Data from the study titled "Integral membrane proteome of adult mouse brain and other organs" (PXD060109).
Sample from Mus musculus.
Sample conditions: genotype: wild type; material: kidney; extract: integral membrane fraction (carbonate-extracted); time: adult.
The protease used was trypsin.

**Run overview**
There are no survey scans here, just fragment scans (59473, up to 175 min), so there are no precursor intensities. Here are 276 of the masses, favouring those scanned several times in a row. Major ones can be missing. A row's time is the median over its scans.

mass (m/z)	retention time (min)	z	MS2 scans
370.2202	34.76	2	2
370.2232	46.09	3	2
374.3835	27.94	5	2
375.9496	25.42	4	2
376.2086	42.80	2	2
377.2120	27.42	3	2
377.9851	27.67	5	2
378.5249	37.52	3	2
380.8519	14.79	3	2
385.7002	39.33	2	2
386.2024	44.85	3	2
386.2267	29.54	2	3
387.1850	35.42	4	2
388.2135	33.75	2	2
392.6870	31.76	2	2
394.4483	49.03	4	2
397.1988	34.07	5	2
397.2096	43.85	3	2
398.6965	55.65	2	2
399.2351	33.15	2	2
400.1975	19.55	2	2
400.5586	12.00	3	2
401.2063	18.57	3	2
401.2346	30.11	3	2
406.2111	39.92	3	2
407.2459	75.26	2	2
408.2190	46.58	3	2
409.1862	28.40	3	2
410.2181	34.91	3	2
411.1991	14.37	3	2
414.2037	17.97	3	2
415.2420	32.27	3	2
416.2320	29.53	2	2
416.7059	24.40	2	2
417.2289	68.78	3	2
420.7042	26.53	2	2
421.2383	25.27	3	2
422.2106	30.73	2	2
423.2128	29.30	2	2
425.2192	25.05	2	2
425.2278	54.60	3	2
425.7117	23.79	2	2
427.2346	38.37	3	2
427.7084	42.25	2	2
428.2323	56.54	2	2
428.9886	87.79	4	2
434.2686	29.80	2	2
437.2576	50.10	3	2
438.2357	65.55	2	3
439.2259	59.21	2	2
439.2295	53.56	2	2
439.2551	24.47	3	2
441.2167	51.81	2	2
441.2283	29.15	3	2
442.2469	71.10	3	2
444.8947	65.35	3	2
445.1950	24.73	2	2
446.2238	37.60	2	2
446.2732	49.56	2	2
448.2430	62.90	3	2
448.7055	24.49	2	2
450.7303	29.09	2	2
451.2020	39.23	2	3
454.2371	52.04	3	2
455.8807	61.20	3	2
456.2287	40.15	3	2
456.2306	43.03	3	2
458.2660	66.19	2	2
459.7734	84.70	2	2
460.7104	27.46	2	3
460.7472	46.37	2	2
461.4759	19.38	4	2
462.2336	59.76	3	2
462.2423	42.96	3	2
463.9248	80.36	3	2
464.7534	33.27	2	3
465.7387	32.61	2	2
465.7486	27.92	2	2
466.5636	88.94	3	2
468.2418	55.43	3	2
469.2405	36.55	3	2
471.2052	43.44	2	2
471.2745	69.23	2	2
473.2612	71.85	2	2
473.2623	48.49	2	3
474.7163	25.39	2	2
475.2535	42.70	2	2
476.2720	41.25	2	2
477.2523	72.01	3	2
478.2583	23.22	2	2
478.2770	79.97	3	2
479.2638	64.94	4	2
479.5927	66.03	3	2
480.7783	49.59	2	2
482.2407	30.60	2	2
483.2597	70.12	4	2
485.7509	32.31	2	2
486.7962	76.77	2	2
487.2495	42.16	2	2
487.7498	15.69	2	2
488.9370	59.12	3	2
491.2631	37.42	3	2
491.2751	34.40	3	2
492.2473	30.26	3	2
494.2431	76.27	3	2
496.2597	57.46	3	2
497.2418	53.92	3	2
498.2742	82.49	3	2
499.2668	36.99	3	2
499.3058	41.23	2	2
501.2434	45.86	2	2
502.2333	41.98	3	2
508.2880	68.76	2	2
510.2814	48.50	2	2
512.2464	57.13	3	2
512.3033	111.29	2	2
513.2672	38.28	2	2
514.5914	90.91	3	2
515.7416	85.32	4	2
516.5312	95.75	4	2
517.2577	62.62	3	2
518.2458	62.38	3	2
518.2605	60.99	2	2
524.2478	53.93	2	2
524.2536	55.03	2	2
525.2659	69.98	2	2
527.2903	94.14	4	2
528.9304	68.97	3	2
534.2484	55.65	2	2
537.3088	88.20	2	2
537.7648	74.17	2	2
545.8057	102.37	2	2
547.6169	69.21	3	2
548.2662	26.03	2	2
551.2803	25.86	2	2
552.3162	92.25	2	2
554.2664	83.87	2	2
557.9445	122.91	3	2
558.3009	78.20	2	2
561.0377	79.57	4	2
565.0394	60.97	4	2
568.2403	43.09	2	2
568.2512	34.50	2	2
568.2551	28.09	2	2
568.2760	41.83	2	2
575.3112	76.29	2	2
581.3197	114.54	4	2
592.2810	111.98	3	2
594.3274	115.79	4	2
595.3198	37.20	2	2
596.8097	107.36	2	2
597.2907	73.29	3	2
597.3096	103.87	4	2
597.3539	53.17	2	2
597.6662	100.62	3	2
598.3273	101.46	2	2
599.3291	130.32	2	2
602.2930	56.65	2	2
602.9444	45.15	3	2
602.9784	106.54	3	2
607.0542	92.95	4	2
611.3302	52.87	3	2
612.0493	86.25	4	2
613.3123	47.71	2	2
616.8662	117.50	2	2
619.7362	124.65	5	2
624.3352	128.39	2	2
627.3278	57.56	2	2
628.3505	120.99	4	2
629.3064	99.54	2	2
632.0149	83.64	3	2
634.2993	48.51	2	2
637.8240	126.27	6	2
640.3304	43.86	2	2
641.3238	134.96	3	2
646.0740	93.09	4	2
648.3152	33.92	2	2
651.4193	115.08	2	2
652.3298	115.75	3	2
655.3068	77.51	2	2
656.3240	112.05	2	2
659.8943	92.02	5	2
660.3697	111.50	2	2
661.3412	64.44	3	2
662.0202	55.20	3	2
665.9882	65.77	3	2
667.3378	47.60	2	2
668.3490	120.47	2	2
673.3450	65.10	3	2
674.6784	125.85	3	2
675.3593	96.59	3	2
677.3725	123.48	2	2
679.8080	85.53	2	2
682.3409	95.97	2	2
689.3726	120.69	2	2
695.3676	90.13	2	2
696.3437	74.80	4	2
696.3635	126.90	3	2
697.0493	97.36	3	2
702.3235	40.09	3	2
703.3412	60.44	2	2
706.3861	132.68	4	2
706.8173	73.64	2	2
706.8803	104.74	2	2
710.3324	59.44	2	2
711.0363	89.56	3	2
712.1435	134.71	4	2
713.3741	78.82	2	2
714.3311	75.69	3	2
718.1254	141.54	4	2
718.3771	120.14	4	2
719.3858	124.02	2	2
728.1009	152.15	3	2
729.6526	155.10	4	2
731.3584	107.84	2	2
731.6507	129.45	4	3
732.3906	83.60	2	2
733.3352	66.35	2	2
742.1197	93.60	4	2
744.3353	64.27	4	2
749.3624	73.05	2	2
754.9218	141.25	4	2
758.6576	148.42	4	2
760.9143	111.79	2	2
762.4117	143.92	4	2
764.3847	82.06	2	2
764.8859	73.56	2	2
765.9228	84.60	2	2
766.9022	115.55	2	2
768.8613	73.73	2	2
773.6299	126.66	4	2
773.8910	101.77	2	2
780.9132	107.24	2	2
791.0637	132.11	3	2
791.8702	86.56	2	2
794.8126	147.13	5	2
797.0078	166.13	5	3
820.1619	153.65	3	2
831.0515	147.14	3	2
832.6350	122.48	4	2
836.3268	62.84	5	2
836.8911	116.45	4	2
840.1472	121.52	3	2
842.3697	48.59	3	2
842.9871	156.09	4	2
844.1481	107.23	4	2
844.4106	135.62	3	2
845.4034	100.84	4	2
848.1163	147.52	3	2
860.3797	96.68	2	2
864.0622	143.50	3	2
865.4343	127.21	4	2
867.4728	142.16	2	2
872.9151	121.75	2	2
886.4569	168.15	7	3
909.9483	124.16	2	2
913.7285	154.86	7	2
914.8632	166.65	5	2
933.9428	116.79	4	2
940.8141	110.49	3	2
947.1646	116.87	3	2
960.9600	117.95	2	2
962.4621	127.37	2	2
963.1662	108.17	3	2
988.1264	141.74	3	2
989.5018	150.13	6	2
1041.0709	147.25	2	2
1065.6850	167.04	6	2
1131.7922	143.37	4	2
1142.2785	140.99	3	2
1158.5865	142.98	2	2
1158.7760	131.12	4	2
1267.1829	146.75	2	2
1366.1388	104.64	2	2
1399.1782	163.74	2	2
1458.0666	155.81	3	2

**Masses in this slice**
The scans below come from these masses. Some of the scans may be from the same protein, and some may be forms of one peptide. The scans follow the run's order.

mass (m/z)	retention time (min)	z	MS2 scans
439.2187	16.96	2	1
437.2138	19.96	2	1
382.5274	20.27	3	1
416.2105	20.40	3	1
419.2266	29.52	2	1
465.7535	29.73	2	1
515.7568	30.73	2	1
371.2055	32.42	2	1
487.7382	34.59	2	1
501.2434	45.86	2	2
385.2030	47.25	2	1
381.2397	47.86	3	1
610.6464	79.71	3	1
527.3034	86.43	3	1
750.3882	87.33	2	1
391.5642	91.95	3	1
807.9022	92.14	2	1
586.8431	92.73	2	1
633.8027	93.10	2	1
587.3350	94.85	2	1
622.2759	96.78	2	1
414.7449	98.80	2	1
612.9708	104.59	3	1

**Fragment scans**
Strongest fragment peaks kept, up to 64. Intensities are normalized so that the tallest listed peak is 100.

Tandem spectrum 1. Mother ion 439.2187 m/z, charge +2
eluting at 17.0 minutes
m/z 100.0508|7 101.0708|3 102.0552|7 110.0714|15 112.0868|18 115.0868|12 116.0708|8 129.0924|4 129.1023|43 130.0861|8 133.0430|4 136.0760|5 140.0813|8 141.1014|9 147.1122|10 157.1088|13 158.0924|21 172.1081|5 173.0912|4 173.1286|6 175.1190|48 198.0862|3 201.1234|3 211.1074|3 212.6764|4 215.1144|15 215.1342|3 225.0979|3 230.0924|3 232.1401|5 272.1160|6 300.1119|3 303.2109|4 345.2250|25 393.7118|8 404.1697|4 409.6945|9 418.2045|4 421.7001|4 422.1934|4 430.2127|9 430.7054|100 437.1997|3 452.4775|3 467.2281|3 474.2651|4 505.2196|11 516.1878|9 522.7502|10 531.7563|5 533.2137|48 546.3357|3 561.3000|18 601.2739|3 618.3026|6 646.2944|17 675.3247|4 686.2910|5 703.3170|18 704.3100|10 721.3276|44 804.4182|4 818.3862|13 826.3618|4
Proposed peptide: RC(+57.02)SEIGR (near certain, 99%)
Assignments:
m/z 430.7054: precursor-NH3²⁺
m/z 533.2137: b4
m/z 175.1190: y1
m/z 721.3276: y6
m/z 345.2250: y3
m/z 158.0924: y1-NH3
m/z 703.3170: b6
m/z 112.0868: immonium R-NH3
m/z 561.3000: y5
m/z 646.2944: b5
m/z 215.1144: y2-NH3
m/z 157.1088: y1-H2O
m/z 505.2196: a4
m/z 704.3100: y6-NH3
m/z 516.1878: b4-NH3
m/z 430.2127: precursor-H2O²⁺
m/z 102.0552: immonium E
m/z 618.3026: a5
m/z 686.2910: b6-NH3
m/z 232.1401: y2
m/z 474.2651: y4
m/z 133.0430: immonium C(cam)
m/z 404.1697: b3
m/z 675.3247: a6
m/z 300.1119: b2-NH3

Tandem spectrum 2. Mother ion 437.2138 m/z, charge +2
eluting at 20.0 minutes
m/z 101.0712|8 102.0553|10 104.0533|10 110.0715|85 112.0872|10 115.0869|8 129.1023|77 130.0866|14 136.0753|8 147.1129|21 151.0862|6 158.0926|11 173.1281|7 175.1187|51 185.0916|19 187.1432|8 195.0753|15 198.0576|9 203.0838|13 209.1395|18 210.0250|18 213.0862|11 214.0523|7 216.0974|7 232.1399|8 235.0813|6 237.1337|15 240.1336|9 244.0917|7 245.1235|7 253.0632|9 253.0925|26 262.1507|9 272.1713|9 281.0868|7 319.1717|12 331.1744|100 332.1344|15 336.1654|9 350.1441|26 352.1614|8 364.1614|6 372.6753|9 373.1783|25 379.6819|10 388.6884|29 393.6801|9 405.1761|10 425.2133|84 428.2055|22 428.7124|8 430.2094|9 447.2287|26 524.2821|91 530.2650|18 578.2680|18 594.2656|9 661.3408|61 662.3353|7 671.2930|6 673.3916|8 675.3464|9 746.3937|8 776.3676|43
Proposed peptide: PDHVYSR (near certain, 99%)
Assignments:
m/z 331.1744: y5²⁺
m/z 524.2821: y4
m/z 110.0715: immonium H
m/z 425.2133: y3
m/z 661.3408: y5
m/z 175.1187: y1
m/z 776.3676: y6
m/z 388.6884: y6²⁺
m/z 350.1441: b3
m/z 253.0925: int(DH)
m/z 428.2055: precursor-H2O²⁺
m/z 185.0916: a2
m/z 209.1395: int(HV-CO)
m/z 332.1344: b3-H2O
m/z 237.1337: int(HV)
m/z 195.0753: b2-H2O
m/z 213.0862: b2
m/z 158.0926: y1-NH3
m/z 379.6819: y6-H2O²⁺
m/z 112.0872: immonium R-NH3
m/z 594.2656: b5-H2O
m/z 262.1507: y2
m/z 136.0753: immonium Y
m/z 352.1614: int(DHV)
m/z 245.1235: y2-NH3

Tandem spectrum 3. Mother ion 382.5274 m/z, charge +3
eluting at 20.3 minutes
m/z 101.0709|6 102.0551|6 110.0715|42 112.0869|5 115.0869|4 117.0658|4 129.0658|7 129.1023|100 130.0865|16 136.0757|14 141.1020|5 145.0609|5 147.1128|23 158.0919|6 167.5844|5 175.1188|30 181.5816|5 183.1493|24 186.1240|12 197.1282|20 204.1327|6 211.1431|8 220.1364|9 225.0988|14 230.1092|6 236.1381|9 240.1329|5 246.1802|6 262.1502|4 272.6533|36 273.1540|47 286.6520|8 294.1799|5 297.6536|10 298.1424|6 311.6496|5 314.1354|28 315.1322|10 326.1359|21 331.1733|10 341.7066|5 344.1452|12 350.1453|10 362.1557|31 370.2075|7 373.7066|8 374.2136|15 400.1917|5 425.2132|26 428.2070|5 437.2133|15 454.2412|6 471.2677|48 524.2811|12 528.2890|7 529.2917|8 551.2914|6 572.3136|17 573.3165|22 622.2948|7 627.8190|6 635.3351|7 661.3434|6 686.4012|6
Relative to scan 2, this peptide measures about 272.15 Da heavier. Recurring here: scan 2's y1, y2, y3, y4, y5 and y5²⁺. Moved by the same mass: that scan's b3 to 622.2948 (b6 here).
Proposed peptide: SGKPDHVYSR (near certain, 99%)
Assignments:
m/z 273.1540: b3
m/z 110.0715: immonium H
m/z 175.1188: y1
m/z 425.2132: y3
m/z 437.2133: y7²⁺
m/z 136.0757: immonium Y
m/z 524.2811: y4
m/z 331.1733: y5²⁺
m/z 350.1453: int(PDH)
m/z 622.2948: b6
m/z 370.2075: b4
m/z 661.3434: y5
m/z 158.0919: y1-NH3
m/z 428.2070: y7-H2O²⁺
m/z 311.6496: b6²⁺
m/z 112.0869: immonium R-NH3
m/z 145.0609: b2
m/z 262.1502: y2
m/z 117.0658: a2

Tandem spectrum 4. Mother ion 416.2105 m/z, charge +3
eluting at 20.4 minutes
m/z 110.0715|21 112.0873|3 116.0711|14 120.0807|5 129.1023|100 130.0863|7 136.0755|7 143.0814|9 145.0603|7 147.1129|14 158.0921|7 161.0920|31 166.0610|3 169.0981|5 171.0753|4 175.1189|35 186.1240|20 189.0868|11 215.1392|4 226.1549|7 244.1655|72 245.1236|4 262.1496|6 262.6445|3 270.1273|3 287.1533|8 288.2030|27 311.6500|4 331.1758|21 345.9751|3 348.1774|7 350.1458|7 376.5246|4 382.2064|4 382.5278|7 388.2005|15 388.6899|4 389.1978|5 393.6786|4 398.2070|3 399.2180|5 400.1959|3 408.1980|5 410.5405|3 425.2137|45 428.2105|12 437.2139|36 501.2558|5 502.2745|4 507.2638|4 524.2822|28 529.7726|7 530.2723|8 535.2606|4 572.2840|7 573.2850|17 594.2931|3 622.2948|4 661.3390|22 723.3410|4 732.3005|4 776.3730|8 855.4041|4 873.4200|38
Compared with scan 3, the neutral mass is about 101.05 Da heavier. Shared peaks include scan 3's y1, y2, y3, y4, y5, y5²⁺ and y7²⁺. Shifted by that mass: that scan's b6 to 723.3410 (b7 here).
Proposed peptide: TSGKPDHVYSR (near certain, 99%)
Assignments:
m/z 425.2137: y3
m/z 873.4200: y7
m/z 437.2139: y7²⁺
m/z 175.1189: y1
m/z 161.0920: a2
m/z 524.2822: y4
m/z 661.3390: y5
m/z 110.0715: immonium H
m/z 331.1758: y5²⁺
m/z 186.1240: int(GK)
m/z 573.2850: y10²⁺
m/z 428.2105: y7-H2O²⁺
m/z 189.0868: b2
m/z 530.2723: y9²⁺ iso1
m/z 776.3730: y6
m/z 382.5278: y10³⁺
m/z 158.0921: y1-NH3
m/z 529.7726: y9²⁺
m/z 226.1549: int(KP)
m/z 136.0755: immonium Y
m/z 350.1458: int(PDH)
m/z 145.0603: int(SG)
m/z 262.1496: y2
m/z 501.2558: y8²⁺
m/z 388.6899: y6²⁺
m/z 723.3410: b7
m/z 171.0753: b2-H2O
m/z 855.4041: y7-H2O
m/z 245.1236: y2-NH3
m/z 400.1959: int(HVY)
m/z 262.6445: y4²⁺
m/z 112.0873: immonium R-NH3

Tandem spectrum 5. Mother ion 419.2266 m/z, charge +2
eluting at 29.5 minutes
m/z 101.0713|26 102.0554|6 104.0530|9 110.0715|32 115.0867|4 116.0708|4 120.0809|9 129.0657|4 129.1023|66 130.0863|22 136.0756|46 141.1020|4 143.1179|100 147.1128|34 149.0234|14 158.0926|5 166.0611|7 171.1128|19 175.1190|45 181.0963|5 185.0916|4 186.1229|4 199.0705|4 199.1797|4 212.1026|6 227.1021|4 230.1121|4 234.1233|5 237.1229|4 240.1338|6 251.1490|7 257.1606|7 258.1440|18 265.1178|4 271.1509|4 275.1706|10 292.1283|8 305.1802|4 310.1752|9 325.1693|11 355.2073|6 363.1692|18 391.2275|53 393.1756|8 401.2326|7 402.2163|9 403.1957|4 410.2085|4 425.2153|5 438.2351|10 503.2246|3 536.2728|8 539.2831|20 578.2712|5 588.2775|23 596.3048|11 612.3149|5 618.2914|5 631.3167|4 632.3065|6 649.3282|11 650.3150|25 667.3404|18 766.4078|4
Proposed peptide: GLQTYQK (near certain, 98%)
Assignments:
m/z 143.1179: a2
m/z 129.1023: y1-H2O
m/z 136.0756: immonium Y
m/z 147.1128: y1
m/z 101.0713: immonium Q
m/z 650.3150: y5-NH3
m/z 130.0863: y1-NH3
m/z 539.2831: y4
m/z 171.1128: b2
m/z 667.3404: y5
m/z 258.1440: y2-NH3
m/z 325.1693: y5-H2O²⁺
m/z 649.3282: y5-H2O
m/z 438.2351: y3
m/z 275.1706: y2
m/z 292.1283: int(YQ)
m/z 393.1756: int(QTY)
m/z 257.1606: y2-H2O
m/z 212.1026: int(QT-H2O)
m/z 237.1229: int(TY-CO)
m/z 265.1178: int(TY)
m/z 230.1121: int(QT)

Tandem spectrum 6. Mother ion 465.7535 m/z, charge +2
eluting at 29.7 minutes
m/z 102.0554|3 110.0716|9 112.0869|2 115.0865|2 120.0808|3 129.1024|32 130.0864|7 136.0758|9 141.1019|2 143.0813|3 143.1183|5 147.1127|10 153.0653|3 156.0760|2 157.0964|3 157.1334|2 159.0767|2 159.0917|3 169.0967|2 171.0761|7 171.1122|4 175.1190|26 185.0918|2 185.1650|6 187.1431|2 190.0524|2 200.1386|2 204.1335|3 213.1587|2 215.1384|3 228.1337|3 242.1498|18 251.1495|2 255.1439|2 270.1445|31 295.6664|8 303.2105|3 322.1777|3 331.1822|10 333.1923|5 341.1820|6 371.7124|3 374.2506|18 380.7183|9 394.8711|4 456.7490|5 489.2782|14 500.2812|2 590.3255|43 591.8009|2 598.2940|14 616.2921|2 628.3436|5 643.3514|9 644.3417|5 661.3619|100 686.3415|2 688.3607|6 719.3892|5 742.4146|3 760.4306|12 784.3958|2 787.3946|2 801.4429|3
Proposed peptide: (+27.99)-AAVATDAKR (very likely, 85%)
Assignments:
m/z 661.3619: y6
m/z 590.3255: y5
m/z 270.1445: b3
m/z 175.1190: y1
m/z 374.2506: y3
m/z 242.1498: a3
m/z 489.2782: y4
m/z 760.4306: y7
m/z 331.1822: y6²⁺
m/z 643.3514: y6-H2O
m/z 380.7183: y7²⁺
m/z 295.6664: y5²⁺
m/z 171.0761: b2
m/z 341.1820: b4
m/z 143.1183: int(AV-CO)
m/z 456.7490: precursor-H2O²⁺
m/z 644.3417: y6-NH3
m/z 171.1122: int(AV)
m/z 153.0653: b2-H2O
m/z 143.0813: a2
m/z 322.1777: y6-H2O²⁺
m/z 742.4146: y7-H2O
m/z 371.7124: y7-H2O²⁺
m/z 303.2105: y2
m/z 112.0869: immonium R-NH3
m/z 200.1386: int(AK)

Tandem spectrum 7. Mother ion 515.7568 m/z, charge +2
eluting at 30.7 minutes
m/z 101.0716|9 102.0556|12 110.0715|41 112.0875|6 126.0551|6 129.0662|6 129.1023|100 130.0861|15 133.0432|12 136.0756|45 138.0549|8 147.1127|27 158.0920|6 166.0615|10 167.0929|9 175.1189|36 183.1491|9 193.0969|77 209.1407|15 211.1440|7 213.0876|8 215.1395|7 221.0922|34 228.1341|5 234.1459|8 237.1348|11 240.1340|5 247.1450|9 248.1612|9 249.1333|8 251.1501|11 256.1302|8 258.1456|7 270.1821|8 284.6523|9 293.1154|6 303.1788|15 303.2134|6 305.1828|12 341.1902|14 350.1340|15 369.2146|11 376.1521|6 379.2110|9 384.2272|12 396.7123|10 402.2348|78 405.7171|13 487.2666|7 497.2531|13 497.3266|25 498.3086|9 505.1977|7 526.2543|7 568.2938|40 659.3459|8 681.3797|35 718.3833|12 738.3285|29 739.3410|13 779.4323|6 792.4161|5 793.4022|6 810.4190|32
Proposed peptide: GYELAH(+57.02)QR (very likely, 90%)
Assignments:
m/z 193.0969: a2
m/z 136.0756: immonium Y
m/z 110.0715: immonium H
m/z 568.2938: y4
m/z 175.1189: y1
m/z 681.3797: y5
m/z 221.0922: b2
m/z 810.4190: y6
m/z 350.1340: b3
m/z 303.1788: y2
m/z 341.1902: y5²⁺
m/z 405.7171: y6²⁺
m/z 497.2531: y3
m/z 102.0556: immonium E
m/z 396.7123: y6-H2O²⁺
m/z 284.6523: y4²⁺
m/z 101.0716: immonium Q
m/z 379.2110: int(LAH(+57.02))
m/z 293.1154: int(YE)
m/z 158.0920: y1-NH3
m/z 793.4022: y6-NH3
m/z 112.0875: immonium R-NH3
m/z 792.4161: y6-H2O

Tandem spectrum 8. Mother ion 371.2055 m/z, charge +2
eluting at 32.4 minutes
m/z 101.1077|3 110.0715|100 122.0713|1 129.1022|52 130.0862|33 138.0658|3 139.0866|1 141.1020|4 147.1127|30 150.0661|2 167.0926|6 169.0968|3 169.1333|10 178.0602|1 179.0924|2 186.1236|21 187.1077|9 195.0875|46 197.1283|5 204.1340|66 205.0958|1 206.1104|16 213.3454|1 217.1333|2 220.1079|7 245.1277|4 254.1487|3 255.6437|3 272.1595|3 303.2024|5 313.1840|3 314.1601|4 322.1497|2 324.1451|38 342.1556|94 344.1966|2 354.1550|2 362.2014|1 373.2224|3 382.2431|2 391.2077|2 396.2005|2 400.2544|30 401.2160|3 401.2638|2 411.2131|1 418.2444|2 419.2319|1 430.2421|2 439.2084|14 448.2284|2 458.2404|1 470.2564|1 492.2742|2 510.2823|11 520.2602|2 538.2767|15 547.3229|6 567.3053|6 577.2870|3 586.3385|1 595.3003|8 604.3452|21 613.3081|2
Proposed peptide: HGFPVGK (near certain, 99%)
Assignments:
m/z 110.0715: immonium H
m/z 342.1556: b3
m/z 204.1340: y2
m/z 129.1022: y1-H2O
m/z 195.0875: b2
m/z 324.1451: b3-H2O
m/z 130.0862: y1-NH3
m/z 147.1127: y1
m/z 400.2544: y4
m/z 186.1236: y2-H2O
m/z 604.3452: y6
m/z 538.2767: b5
m/z 439.2084: b4
m/z 510.2823: a5
m/z 169.1333: int(PV-CO)
m/z 187.1077: y2-NH3
m/z 595.3003: b6
m/z 220.1079: b4²⁺
m/z 567.3053: a6
m/z 547.3229: y5
m/z 167.0926: a2
m/z 197.1283: int(PV)
m/z 303.2024: y3
m/z 245.1277: int(FP)
m/z 314.1601: a3
m/z 101.1077: immonium K
m/z 254.1487: int(PVG)
m/z 401.2160: int(GFPV)
m/z 577.2870: b6-H2O
m/z 344.1966: int(FPV)
m/z 382.2431: y4-H2O
m/z 217.1333: int(FP-CO)
m/z 411.2131: a4
m/z 362.2014: precursor-H2O²⁺
m/z 205.0958: int(GF)

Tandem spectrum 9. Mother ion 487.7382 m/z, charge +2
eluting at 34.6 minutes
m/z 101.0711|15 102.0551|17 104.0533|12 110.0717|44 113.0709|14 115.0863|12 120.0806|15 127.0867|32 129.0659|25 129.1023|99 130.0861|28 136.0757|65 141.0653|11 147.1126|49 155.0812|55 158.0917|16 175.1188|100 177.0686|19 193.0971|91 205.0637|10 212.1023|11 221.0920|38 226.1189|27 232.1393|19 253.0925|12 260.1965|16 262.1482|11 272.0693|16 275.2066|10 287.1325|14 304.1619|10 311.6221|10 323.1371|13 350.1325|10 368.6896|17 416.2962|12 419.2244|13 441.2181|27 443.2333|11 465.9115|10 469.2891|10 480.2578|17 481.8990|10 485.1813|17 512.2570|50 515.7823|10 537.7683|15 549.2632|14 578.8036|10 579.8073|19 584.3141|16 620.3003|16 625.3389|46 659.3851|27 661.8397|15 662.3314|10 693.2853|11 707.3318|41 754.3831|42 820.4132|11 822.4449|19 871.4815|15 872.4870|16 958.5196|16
Against scan 7, this peptide measures about 56.04 Da lighter. Shared peaks include scan 7's b2, b3 and y1. Shifted by that mass: that scan's y3 to 441.2181, y4 to 512.2570, y5 to 625.3389, y6 to 754.3831.
Proposed peptide: GYELAHQ(+0.98)R (near certain, 99%)
Assignments:
m/z 175.1188: y1
m/z 193.0971: a2
m/z 136.0757: immonium Y
m/z 512.2570: y4
m/z 625.3389: y5
m/z 110.0717: immonium H
m/z 754.3831: y6
m/z 221.0920: b2
m/z 441.2181: y3
m/z 368.6896: y6-H2O²⁺
m/z 102.0551: immonium E
m/z 158.0917: y1-NH3
m/z 287.1325: y2-NH3
m/z 304.1619: y2
m/z 350.1325: b3

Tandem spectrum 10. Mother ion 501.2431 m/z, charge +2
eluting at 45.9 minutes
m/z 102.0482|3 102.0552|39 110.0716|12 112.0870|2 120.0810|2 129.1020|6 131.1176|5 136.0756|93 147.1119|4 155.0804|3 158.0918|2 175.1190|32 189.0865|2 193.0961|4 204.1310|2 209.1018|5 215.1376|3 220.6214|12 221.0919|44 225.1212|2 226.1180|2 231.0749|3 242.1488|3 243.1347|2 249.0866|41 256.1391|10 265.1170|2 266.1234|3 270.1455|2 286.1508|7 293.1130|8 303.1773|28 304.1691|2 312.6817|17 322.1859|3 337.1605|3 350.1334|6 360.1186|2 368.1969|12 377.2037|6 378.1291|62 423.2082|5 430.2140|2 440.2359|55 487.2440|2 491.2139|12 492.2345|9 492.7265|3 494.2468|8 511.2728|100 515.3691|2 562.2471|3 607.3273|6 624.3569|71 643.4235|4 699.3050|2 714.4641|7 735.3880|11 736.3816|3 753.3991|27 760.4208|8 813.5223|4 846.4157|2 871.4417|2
Proposed peptide: (+27.99)-GYELAHQR (very likely, 85%)
Assignments:
m/z 511.2728: y4
m/z 136.0756: immonium Y
m/z 624.3569: y5
m/z 378.1291: b3
m/z 440.2359: y3
m/z 221.0919: a2
m/z 249.0866: b2
m/z 102.0552: immonium E
m/z 175.1190: y1
m/z 303.1773: y2
m/z 753.3991: y6
m/z 312.6817: y5²⁺
m/z 110.0716: immonium H
m/z 491.2139: b4
m/z 368.1969: y6-H2O²⁺
m/z 735.3880: y6-H2O
m/z 256.1391: y4²⁺
m/z 492.2345: precursor-H2O²⁺
m/z 293.1130: int(YE)
m/z 494.2468: y4-NH3
m/z 286.1508: y2-NH3
m/z 377.2037: y6²⁺
m/z 607.3273: y5-NH3
m/z 350.1334: a3
m/z 209.1018: int(AH)
m/z 423.2082: y3-NH3
m/z 215.1376: int(EL-CO)
m/z 337.1605: int(AHQ)
m/z 492.7265: precursor-NH3²⁺
m/z 231.0749: b2-H2O
m/z 562.2471: b5
m/z 266.1234: int(HQ)
m/z 322.1859: int(LAH)
m/z 158.0918: y1-NH3
m/z 699.3050: b6
m/z 225.1212: int(EL-H2O)
m/z 112.0870: immonium R-NH3
m/z 360.1186: b3-H2O
m/z 304.1691: y5-NH3²⁺
m/z 265.1170: int(YE-CO)
m/z 243.1347: int(EL)

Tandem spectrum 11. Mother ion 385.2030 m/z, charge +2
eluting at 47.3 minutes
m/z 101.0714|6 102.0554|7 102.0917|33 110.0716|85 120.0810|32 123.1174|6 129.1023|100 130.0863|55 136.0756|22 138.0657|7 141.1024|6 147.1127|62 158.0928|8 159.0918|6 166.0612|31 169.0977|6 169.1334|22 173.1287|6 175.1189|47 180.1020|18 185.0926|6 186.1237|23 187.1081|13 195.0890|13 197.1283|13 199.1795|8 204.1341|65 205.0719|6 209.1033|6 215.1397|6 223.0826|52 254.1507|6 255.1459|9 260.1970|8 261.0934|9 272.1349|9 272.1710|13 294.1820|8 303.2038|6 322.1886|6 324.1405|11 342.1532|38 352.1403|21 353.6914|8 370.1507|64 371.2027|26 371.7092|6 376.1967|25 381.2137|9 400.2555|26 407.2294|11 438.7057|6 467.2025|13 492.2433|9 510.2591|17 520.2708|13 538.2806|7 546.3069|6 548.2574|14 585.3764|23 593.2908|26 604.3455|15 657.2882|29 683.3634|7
Compared with scan 8, the neutral mass is about 28.00 Da heavier. Recurring here: scan 8's y1, y2, y3, y4 and y6. Moved by the same mass: that scan's b2 to 223.0826, b3 to 370.1507, b4 to 467.2025.
Proposed peptide: (+27.99)-HGFPVGK (very likely, 90%)
Assignments:
m/z 129.1023: y1-H2O
m/z 110.0716: immonium H
m/z 204.1341: y2
m/z 370.1507: b3
m/z 147.1127: y1
m/z 130.0863: y1-NH3
m/z 223.0826: b2
m/z 342.1532: a3
m/z 120.0810: immonium F
m/z 166.0612: b1
m/z 400.2555: y4
m/z 376.1967: precursor-H2O²⁺
m/z 186.1237: y2-H2O
m/z 169.1334: int(PV-CO)
m/z 352.1403: b3-H2O
m/z 604.3455: y6
m/z 548.2574: b5-H2O
m/z 467.2025: b4
m/z 197.1283: int(PV)
m/z 195.0890: a2
m/z 187.1081: y2-NH3
m/z 138.0657: a1
m/z 205.0719: b2-H2O
m/z 254.1507: int(PVG)
m/z 303.2038: y3

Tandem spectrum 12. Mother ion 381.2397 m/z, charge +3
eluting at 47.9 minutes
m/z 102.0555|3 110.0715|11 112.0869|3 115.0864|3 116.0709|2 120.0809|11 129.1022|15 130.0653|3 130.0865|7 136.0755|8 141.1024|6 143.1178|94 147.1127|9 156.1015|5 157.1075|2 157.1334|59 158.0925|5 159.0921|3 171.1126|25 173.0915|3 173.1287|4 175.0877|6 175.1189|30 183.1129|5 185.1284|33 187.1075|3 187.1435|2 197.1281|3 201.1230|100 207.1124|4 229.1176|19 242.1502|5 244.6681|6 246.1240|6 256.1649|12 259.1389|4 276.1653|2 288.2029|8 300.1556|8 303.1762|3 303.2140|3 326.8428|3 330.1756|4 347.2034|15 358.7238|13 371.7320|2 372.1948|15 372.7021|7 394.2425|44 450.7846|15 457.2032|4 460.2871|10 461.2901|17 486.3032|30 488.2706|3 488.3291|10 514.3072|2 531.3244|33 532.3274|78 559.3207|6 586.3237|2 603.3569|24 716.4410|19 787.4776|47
Proposed peptide: GLAIALDK(+57.02)KR (likely, 70%)
Assignments:
m/z 143.1178: a2
m/z 787.4776: y6
m/z 394.2425: y6²⁺
m/z 486.3032: y8²⁺
m/z 175.1189: y1
m/z 171.1126: b2
m/z 603.3569: y4
m/z 716.4410: y5
m/z 450.7846: y7²⁺
m/z 358.7238: y5²⁺
m/z 256.1649: int(AIA)
m/z 488.3291: y3
m/z 300.1556: int(ALD)
m/z 244.6681: y3²⁺
m/z 158.0925: y1-NH3
m/z 242.1502: b3
m/z 112.0869: immonium R-NH3
m/z 303.2140: y2
m/z 157.1075: y1-H2O

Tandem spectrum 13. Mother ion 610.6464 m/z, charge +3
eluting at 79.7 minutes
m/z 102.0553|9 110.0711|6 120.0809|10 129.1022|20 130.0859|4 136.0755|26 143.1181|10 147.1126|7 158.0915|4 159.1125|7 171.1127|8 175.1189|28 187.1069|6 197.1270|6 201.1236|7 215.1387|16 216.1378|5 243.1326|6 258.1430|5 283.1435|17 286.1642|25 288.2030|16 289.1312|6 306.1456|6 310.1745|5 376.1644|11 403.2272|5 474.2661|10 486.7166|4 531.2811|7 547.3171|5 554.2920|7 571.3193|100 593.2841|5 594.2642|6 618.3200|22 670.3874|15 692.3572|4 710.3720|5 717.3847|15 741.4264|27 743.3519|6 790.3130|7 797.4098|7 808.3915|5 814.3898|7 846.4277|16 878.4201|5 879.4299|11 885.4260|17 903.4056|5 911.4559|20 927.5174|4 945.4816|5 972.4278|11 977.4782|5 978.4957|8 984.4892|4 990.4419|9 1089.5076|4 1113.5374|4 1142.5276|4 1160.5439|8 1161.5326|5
Proposed peptide: SKDSEEGGLSVAVPGEIR (near certain, 99%)
Assignments:
m/z 571.3193: y5
m/z 175.1189: y1
m/z 741.4264: y7
m/z 286.1642: y5²⁺
m/z 215.1387: int(EI-CO)
m/z 288.2030: y2
m/z 670.3874: y6
m/z 972.4278: b10-H2O
m/z 474.2661: y4
m/z 143.1181: int(GL-CO)
m/z 990.4419: b10
m/z 102.0553: immonium E
m/z 1160.5439: b12
m/z 171.1127: int(GL)
m/z 159.1125: int(SV-CO)
m/z 201.1236: int(LS)
m/z 554.2920: y5-NH3
m/z 187.1069: int(SV)
m/z 243.1326: int(EI)
m/z 197.1270: int(VP)
m/z 903.4056: b9
m/z 258.1430: int(GLS)
m/z 1089.5076: b11
m/z 158.0915: y1-NH3
m/z 927.5174: y9
m/z 1142.5276: b12-H2O
m/z 486.7166: b10-H2O²⁺

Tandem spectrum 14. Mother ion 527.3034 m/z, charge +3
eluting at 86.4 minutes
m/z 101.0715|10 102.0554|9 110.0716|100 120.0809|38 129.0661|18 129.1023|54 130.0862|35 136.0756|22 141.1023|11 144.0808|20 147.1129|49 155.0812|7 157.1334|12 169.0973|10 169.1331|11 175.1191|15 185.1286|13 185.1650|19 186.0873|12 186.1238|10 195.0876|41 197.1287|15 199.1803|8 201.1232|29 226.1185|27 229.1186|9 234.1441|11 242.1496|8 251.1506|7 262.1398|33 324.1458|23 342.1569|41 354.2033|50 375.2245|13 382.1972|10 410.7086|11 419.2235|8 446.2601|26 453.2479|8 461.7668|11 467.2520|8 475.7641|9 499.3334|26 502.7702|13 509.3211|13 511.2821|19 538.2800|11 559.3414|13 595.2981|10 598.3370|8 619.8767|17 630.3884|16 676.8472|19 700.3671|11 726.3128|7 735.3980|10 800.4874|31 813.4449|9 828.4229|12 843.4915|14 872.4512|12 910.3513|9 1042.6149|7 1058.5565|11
Compared with scan 8, this peptide measures about 838.49 Da heavier. Recurring here: scan 8's b2, b3, b5, b6 and y1.
Proposed peptide: HGFPVGK(+57.02)GLAIALDK (very likely, 90%)
Assignments:
m/z 110.0716: immonium H
m/z 129.1023: y1-H2O
m/z 147.1129: y1
m/z 342.1569: b3
m/z 195.0876: b2
m/z 120.0809: immonium F
m/z 130.0862: y1-NH3
m/z 262.1398: y2
m/z 800.4874: y8
m/z 201.1232: int(LD-CO)
m/z 446.2601: y4
m/z 324.1458: b3-H2O
m/z 511.2821: b10²⁺
m/z 619.8767: y12²⁺
m/z 630.3884: y6
m/z 197.1287: int(PV)
m/z 185.1286: int(LA)
m/z 559.3414: y5
m/z 375.2245: y3
m/z 502.7702: b10-NH3²⁺
m/z 157.1334: int(LA-CO)
m/z 538.2800: b5
m/z 410.7086: b8-NH3²⁺
m/z 169.1331: int(PV-CO)
m/z 595.2981: b6
m/z 382.1972: b7-NH3²⁺
m/z 475.7641: b9²⁺
m/z 229.1186: int(LD)
m/z 242.1496: int(GLA)
m/z 419.2235: b8²⁺
m/z 467.2520: b9-NH3²⁺

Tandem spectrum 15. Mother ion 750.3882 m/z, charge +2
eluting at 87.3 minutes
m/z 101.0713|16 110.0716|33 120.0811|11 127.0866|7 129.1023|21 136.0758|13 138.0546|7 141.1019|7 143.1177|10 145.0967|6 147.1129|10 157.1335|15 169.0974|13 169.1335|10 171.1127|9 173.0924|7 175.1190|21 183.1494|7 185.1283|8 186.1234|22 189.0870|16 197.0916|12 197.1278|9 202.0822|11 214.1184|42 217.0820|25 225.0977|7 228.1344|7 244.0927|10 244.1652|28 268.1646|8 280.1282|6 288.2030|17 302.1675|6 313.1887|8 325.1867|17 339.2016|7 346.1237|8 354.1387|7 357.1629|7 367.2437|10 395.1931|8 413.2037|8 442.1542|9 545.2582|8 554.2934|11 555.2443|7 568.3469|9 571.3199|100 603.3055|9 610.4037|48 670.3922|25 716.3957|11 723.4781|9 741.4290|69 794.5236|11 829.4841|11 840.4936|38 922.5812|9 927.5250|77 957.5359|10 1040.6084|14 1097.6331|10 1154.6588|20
Relative to scan 13, the neutral mass is about 330.16 Da lighter. Shared peaks include that scan's y1, y2, y5, y6, y7 and y9.
Proposed peptide: SEEGGLSVAVPGEIR (near certain, 99%)
Assignments:
m/z 571.3199: y5
m/z 927.5250: y9
m/z 741.4290: y7
m/z 840.4936: y8
m/z 217.0820: b2
m/z 670.3922: y6
m/z 175.1190: y1
m/z 1154.6588: y12
m/z 325.1867: int(AVPG)
m/z 288.2030: y2
m/z 189.0870: a2
m/z 1040.6084: y10
m/z 554.2934: y5-NH3
m/z 169.1335: int(VP-CO)
m/z 244.0927: int(EGG)
m/z 143.1177: int(GL-CO)
m/z 1097.6331: y11
m/z 442.1542: b5-H2O
m/z 197.1278: int(VP)
m/z 171.1127: int(GL)
m/z 268.1646: int(AVP)
m/z 346.1237: b3
m/z 228.1344: int(GGL)
m/z 555.2443: b6-H2O

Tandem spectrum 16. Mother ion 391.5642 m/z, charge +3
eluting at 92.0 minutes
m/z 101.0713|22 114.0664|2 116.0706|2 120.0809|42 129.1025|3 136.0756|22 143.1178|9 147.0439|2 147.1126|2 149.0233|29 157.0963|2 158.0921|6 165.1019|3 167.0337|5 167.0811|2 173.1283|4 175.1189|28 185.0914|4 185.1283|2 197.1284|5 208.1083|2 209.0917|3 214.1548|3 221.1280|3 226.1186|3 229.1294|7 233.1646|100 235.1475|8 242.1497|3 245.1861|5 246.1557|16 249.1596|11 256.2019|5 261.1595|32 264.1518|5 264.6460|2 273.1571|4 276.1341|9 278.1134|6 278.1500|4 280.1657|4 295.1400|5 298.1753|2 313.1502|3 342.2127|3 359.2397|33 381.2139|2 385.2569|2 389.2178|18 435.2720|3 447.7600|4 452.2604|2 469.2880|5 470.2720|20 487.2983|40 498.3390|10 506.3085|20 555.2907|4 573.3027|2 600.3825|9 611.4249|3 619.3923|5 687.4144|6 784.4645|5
Proposed peptide: LFQPSIQLAR (near certain, 99%)
Assignments:
m/z 233.1646: a2
m/z 120.0809: immonium F
m/z 487.2983: y4
m/z 359.2397: y3
m/z 261.1595: b2
m/z 175.1189: y1
m/z 101.0713: immonium Q
m/z 470.2720: y4-NH3
m/z 389.2178: b3
m/z 246.1557: y2
m/z 276.1341: int(FQ)
m/z 600.3825: y5
m/z 229.1294: y2-NH3
m/z 158.0921: y1-NH3
m/z 687.4144: y6
m/z 469.2880: y4-H2O
m/z 295.1400: int(QPS-H2O)
m/z 784.4645: y7
m/z 555.2907: b5-H2O
m/z 185.0914: int(PS)
m/z 447.7600: y8-H2O²⁺
m/z 280.1657: int(PSI-H2O)
m/z 313.1502: int(QPS)
m/z 226.1186: int(QP)
m/z 242.1497: int(IQ)
m/z 214.1548: int(IQ-CO)
m/z 342.2127: y3-NH3
m/z 157.0963: int(PS-CO)
m/z 573.3027: b5
m/z 298.1753: int(PSI)
m/z 167.0811: int(PS-H2O)
m/z 185.1283: int(LA)

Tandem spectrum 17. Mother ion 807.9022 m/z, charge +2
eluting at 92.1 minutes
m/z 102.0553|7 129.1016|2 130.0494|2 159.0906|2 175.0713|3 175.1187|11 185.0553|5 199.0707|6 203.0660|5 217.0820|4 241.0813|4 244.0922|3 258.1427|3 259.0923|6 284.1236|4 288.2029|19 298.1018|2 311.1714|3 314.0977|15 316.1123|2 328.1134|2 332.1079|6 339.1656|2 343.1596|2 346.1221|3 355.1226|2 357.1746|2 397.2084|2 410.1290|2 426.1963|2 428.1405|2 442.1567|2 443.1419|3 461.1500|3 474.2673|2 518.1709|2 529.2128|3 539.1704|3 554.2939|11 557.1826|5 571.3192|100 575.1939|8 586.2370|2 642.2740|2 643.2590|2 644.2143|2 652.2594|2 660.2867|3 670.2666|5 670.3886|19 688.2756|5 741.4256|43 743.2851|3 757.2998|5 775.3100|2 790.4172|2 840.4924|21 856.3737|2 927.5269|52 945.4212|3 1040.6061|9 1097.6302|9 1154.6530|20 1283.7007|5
Relative to scan 15, this peptide measures about 115.03 Da heavier. Recurring here: scan 15's y5, y6, y7, y8, y9, y10, y11 and y12. Shifted by that mass: scan 15's b2 to 332.1079 (b3 here), b3 to 461.1500 (b4 here).
Proposed peptide: DSEEGGLSVAVPGEIR (near certain, 99%)
Assignments:
m/z 571.3192: y5
m/z 927.5269: y9
m/z 741.4256: y7
m/z 840.4924: y8
m/z 1154.6530: y12
m/z 670.3886: y6
m/z 288.2029: y2
m/z 314.0977: b3-H2O
m/z 175.1187: y1
m/z 554.2939: y5-NH3
m/z 1097.6302: y11
m/z 1040.6061: y10
m/z 575.1939: b6
m/z 102.0553: immonium E
m/z 259.0923: int(EE)
m/z 199.0707: int(SE-H2O)
m/z 332.1079: b3
m/z 557.1826: b6-H2O
m/z 757.2998: b8-H2O
m/z 203.0660: b2
m/z 185.0553: b2-H2O
m/z 688.2756: b7
m/z 1283.7007: y13
m/z 670.2666: b7-H2O
m/z 284.1236: int(PGE)
m/z 217.0820: int(SE)
m/z 241.0813: int(EE-H2O)
m/z 346.1221: int(SEE)
m/z 175.0713: a2
m/z 244.0922: int(EGG)
m/z 443.1419: b4-H2O
m/z 660.2867: a7
m/z 945.4212: b10
m/z 258.1427: int(GLS)
m/z 461.1500: b4
m/z 397.2084: int(PGEI)
m/z 316.1123: int(EEG)
m/z 298.1018: int(EEG-H2O)
m/z 856.3737: b9-H2O
m/z 474.2673: y4
m/z 328.1134: int(SEE-H2O)
m/z 357.1746: int(EGGL)
m/z 775.3100: b8
m/z 518.1709: b5

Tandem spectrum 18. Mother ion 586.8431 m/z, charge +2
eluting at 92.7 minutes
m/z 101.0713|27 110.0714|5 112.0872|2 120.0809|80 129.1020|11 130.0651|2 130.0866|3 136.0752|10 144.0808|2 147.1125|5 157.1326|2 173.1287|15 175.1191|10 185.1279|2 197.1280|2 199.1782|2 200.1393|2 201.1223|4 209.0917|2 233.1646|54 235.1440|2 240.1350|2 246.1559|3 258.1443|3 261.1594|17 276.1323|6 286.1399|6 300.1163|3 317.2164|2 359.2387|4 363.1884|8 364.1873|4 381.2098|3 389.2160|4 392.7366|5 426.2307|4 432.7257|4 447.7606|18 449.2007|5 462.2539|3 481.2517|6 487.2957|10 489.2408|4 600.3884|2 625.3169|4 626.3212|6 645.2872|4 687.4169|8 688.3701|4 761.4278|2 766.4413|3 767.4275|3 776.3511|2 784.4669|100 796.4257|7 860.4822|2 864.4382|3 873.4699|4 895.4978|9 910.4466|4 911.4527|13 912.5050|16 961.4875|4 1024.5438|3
Same neutral mass as scan 16, in a different charge state. Recurring here: that scan's b3, y1, y2, y3, y4, y5, y6 and y7.
Proposed peptide: LFQPSIQLAR (near certain, 99%)
Assignments:
m/z 784.4669: y7
m/z 120.0809: immonium F
m/z 233.1646: a2
m/z 101.0713: immonium Q
m/z 447.7606: y8-H2O²⁺
m/z 261.1594: b2
m/z 173.1287: int(SI-CO)
m/z 487.2957: y4
m/z 175.1191: y1
m/z 895.4978: y8-NH3
m/z 687.4169: y6
m/z 796.4257: b7-H2O
m/z 276.1323: int(FQ)
m/z 392.7366: y7²⁺
m/z 201.1223: int(SI)
m/z 359.2387: y3
m/z 426.2307: int(QPSI)
m/z 389.2160: b3
m/z 246.1559: y2
m/z 600.3884: y5
m/z 185.1279: int(LA)
m/z 157.1326: int(LA-CO)
m/z 112.0872: immonium R-NH3

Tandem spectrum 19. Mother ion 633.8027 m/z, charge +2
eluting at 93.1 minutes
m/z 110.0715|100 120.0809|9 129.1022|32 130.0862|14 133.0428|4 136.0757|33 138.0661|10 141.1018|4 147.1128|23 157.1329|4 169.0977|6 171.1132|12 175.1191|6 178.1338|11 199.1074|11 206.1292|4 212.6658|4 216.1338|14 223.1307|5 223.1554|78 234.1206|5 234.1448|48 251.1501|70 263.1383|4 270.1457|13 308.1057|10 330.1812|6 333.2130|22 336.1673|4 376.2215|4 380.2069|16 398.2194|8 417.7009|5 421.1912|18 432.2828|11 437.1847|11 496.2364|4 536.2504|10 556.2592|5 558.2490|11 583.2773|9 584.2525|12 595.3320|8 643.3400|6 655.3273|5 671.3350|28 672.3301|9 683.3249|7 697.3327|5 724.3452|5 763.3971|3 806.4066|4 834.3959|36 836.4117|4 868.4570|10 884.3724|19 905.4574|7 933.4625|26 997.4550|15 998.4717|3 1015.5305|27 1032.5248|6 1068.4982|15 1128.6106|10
Proposed peptide: TPALC(+57.02)EVFC(+71.04)R (toss-up, 40%)
Assignments:
m/z 884.3724: y6
m/z 1068.4982: y8
m/z 997.4550: y7
m/z 270.1457: b3
m/z 171.1132: a2
m/z 199.1074: b2
m/z 583.2773: y9²⁺
m/z 120.0809: immonium F
m/z 175.1191: y1
m/z 724.3452: y5
m/z 133.0428: immonium C(cam)
m/z 496.2364: y3

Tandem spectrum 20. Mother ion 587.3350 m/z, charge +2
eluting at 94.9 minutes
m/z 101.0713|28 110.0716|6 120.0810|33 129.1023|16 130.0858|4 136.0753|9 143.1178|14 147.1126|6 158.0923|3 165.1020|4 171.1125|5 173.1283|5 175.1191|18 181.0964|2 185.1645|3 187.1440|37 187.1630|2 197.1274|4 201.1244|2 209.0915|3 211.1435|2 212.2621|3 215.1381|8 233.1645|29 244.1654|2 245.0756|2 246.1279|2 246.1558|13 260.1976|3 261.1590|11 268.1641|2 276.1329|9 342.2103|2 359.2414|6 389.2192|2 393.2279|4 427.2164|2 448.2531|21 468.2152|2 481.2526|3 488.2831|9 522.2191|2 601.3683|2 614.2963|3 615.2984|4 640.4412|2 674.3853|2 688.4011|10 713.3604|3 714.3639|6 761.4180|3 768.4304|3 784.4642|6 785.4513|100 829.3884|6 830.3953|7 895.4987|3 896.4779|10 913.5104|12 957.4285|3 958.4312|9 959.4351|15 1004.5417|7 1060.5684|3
Relative to scan 18, the neutral mass is about 0.98 Da heavier. The peaks in common include that scan's b2, b3, y1, y2 and y3. Shifted by that mass, divided by the ion's charge: scan 18's y4 to 488.2831, y5 to 601.3683, y6 to 688.4011, y7 to 785.4513, y7²⁺ to 393.2279.
Proposed peptide: LFQPSIQ(+0.98)LAR (near certain, 99%)
Assignments:
m/z 785.4513: y7
m/z 120.0810: immonium F
m/z 233.1645: a2
m/z 101.0713: immonium Q
m/z 448.2531: y8-H2O²⁺
m/z 175.1191: y1
m/z 246.1558: y2
m/z 913.5104: y8
m/z 261.1590: b2
m/z 688.4011: y6
m/z 896.4779: y8-NH3
m/z 488.2831: y4
m/z 276.1329: int(FQ)
m/z 359.2414: y3
m/z 173.1283: int(SI-CO)
m/z 393.2279: y7²⁺
m/z 1060.5684: y9
m/z 158.0923: y1-NH3
m/z 895.4987: y8-H2O
m/z 768.4304: y7-NH3
m/z 389.2192: b3
m/z 342.2103: y3-NH3
m/z 427.2164: int(PSIQ(+0.98))
m/z 601.3683: y5
m/z 201.1244: int(SI)

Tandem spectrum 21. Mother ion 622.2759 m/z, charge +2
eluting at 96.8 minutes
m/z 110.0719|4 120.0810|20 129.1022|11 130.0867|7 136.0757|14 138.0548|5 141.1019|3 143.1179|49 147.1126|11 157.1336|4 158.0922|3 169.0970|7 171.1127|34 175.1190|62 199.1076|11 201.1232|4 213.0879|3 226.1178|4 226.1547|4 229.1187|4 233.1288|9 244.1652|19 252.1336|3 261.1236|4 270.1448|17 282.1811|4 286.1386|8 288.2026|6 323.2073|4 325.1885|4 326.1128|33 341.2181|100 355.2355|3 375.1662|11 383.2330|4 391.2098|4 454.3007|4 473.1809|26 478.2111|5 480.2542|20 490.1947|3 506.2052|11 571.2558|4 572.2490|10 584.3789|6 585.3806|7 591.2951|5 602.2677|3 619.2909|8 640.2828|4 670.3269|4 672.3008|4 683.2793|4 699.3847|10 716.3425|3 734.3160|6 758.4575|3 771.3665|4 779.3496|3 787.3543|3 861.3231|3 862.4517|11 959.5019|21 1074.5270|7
Proposed peptide: TPALC(+57.02)EVFC(+47.98)R (very likely, 90%)
Assignments:
m/z 175.1190: y1
m/z 171.1127: a2
m/z 326.1128: y2
m/z 473.1809: y3
m/z 120.0810: immonium F
m/z 270.1448: b3
m/z 199.1076: b2
m/z 572.2490: y4
m/z 571.2558: int(PALC(+57.02)E)
m/z 771.3665: b7
m/z 282.1811: int(PAL)
m/z 683.2793: y5-H2O
m/z 670.3269: int(PALC(+57.02)EV)
m/z 383.2330: b4
m/z 672.3008: b6
m/z 861.3231: y6
m/z 252.1336: b3-H2O
m/z 355.2355: a4
m/z 158.0922: y1-NH3

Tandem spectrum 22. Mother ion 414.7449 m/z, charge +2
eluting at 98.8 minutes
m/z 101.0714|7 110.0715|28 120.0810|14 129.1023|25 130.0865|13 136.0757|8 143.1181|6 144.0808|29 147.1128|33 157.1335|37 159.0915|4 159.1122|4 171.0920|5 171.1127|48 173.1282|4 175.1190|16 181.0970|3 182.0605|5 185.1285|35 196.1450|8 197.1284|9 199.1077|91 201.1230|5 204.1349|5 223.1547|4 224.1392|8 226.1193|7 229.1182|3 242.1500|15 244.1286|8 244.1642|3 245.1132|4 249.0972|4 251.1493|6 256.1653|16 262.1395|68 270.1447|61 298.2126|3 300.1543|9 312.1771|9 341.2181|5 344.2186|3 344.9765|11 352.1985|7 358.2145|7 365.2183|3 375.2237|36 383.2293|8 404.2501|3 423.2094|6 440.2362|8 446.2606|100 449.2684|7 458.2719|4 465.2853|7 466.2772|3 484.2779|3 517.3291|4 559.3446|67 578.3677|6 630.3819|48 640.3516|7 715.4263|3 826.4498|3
Compared with scan 14, this peptide measures about 751.41 Da lighter. The peaks in common include scan 14's y1, y2, y3, y4, y5 and y6.
Proposed peptide: (+27.99)-GLAIALDK (very likely, 85%)
Assignments:
m/z 446.2606: y4
m/z 199.1077: b2
m/z 262.1395: y2
m/z 559.3446: y5
m/z 270.1447: b3
m/z 171.1127: a2
m/z 630.3819: y6
m/z 157.1335: int(LA-CO)
m/z 375.2237: y3
m/z 185.1285: int(LA)
m/z 147.1128: y1
m/z 129.1023: y1-H2O
m/z 256.1653: int(AIA)
m/z 242.1500: a3
m/z 130.0865: y1-NH3
m/z 300.1543: int(ALD)
m/z 383.2293: b4
m/z 244.1286: y2-H2O
m/z 201.1230: int(LD-CO)
m/z 245.1132: y2-NH3
m/z 365.2183: b4-H2O
m/z 298.2126: int(LAI)
m/z 229.1182: int(LD)
m/z 181.0970: b2-H2O

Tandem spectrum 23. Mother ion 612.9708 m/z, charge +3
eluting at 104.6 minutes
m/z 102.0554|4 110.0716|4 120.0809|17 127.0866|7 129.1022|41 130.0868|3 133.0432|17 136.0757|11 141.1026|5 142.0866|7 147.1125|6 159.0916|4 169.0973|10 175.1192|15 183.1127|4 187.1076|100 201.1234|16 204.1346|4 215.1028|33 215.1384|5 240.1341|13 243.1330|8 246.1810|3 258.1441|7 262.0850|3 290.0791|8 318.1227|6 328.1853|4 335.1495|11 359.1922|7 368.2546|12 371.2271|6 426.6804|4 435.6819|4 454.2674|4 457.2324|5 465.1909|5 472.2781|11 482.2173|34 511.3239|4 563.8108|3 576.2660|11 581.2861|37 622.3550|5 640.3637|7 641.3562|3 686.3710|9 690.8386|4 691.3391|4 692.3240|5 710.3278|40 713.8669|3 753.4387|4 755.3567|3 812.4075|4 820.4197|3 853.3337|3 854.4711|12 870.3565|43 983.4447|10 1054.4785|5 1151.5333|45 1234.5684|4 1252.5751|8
Proposed peptide: DVIEKTPALC(+57.02)EVFC(+57.02)R (near certain, 99%)
Assignments:
m/z 187.1076: a2
m/z 1151.5333: y9
m/z 870.3565: y6
m/z 710.3278: y5
m/z 581.2861: y4
m/z 482.2173: y3
m/z 215.1028: b2
m/z 133.0432: immonium C(cam)
m/z 120.0809: immonium F
m/z 175.1192: y1
m/z 240.1341: int(EK-H2O)
m/z 854.4711: b8
m/z 335.1495: y2
m/z 472.2781: int(IEKT)
m/z 576.2660: y9²⁺
m/z 983.4447: y7
m/z 169.0973: int(PA)
m/z 686.3710: b6
m/z 1252.5751: y10
m/z 243.1330: int(IE)
m/z 290.0791: int(C(+57.02)E)
m/z 258.1441: int(EK)
m/z 359.1922: int(EKT)
m/z 371.2271: int(IEK)
m/z 318.1227: y2-NH3
m/z 215.1384: int(IE-CO)
m/z 1054.4785: y8
m/z 141.1026: int(PA-CO)
m/z 465.1909: y3-NH3
m/z 457.2324: b4
m/z 692.3240: y5-H2O
m/z 691.3391: y11²⁺ iso1
m/z 435.6819: y6²⁺
m/z 102.0554: immonium E
m/z 690.8386: y11²⁺
m/z 426.6804: y6-H2O²⁺
m/z 328.1853: b3
m/z 1234.5684: y10-H2O
m/z 853.3337: y6-NH3
m/z 755.3567: y12²⁺
m/z 262.0850: int(C(+57.02)E-CO)

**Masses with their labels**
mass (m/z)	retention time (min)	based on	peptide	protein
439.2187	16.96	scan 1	RC(+57.02)SEIGR	Ggt1
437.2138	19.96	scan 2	PDHVYSR	Ggt1
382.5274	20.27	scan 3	SGKPDHVYSR	Ggt1
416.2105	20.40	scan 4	TSGKPDHVYSR	Ggt1
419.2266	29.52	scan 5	GLQTYQK	Igtp
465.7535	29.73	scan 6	(+27.99)-AAVATDAKR	Ggt1
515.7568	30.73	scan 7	GYELAH(+57.02)QR	Ggt1
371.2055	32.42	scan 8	HGFPVGK	Ggt1
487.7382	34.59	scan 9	GYELAHQ(+0.98)R	Ggt1
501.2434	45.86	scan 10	(+27.99)-GYELAHQR	Ggt1
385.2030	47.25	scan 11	(+27.99)-HGFPVGK	Ggt1
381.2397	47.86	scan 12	GLAIALDK(+57.02)KR (uncertain)	Ggt1, if the peptide is right
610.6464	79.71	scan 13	SKDSEEGGLSVAVPGEIR	Ggt1
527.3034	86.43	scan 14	HGFPVGK(+57.02)GLAIALDK	Ggt1
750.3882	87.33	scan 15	SEEGGLSVAVPGEIR	Ggt1
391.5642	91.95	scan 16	LFQPSIQLAR	Ggt1
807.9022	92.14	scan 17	DSEEGGLSVAVPGEIR	Ggt1
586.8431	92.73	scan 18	LFQPSIQLAR	Ggt1
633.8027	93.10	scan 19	TPALC(+57.02)EVFC(+71.04)R (only a guess)	Ggt1, if the peptide is right
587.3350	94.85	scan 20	LFQPSIQ(+0.98)LAR	Ggt1
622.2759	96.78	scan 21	TPALC(+57.02)EVFC(+47.98)R	Ggt1
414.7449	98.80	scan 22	(+27.99)-GLAIALDK	Ggt1
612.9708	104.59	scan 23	DVIEKTPALC(+57.02)EVFC(+57.02)R	Ggt1

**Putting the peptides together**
- Scans 1, 2, 3, 4, 6, 7, 8, 9, 10, 11, 13, 14, 15, 16, 17, 18, 20, 21, 22 and 23: 15 peptides of Glutathione hydrolase 1 proenzyme (Ggt1, Q60928). These scans cover residues 29-54, 121-146, 155-179 and 182-196 of its 568 residues. Scans 12 and 19 may belong here too.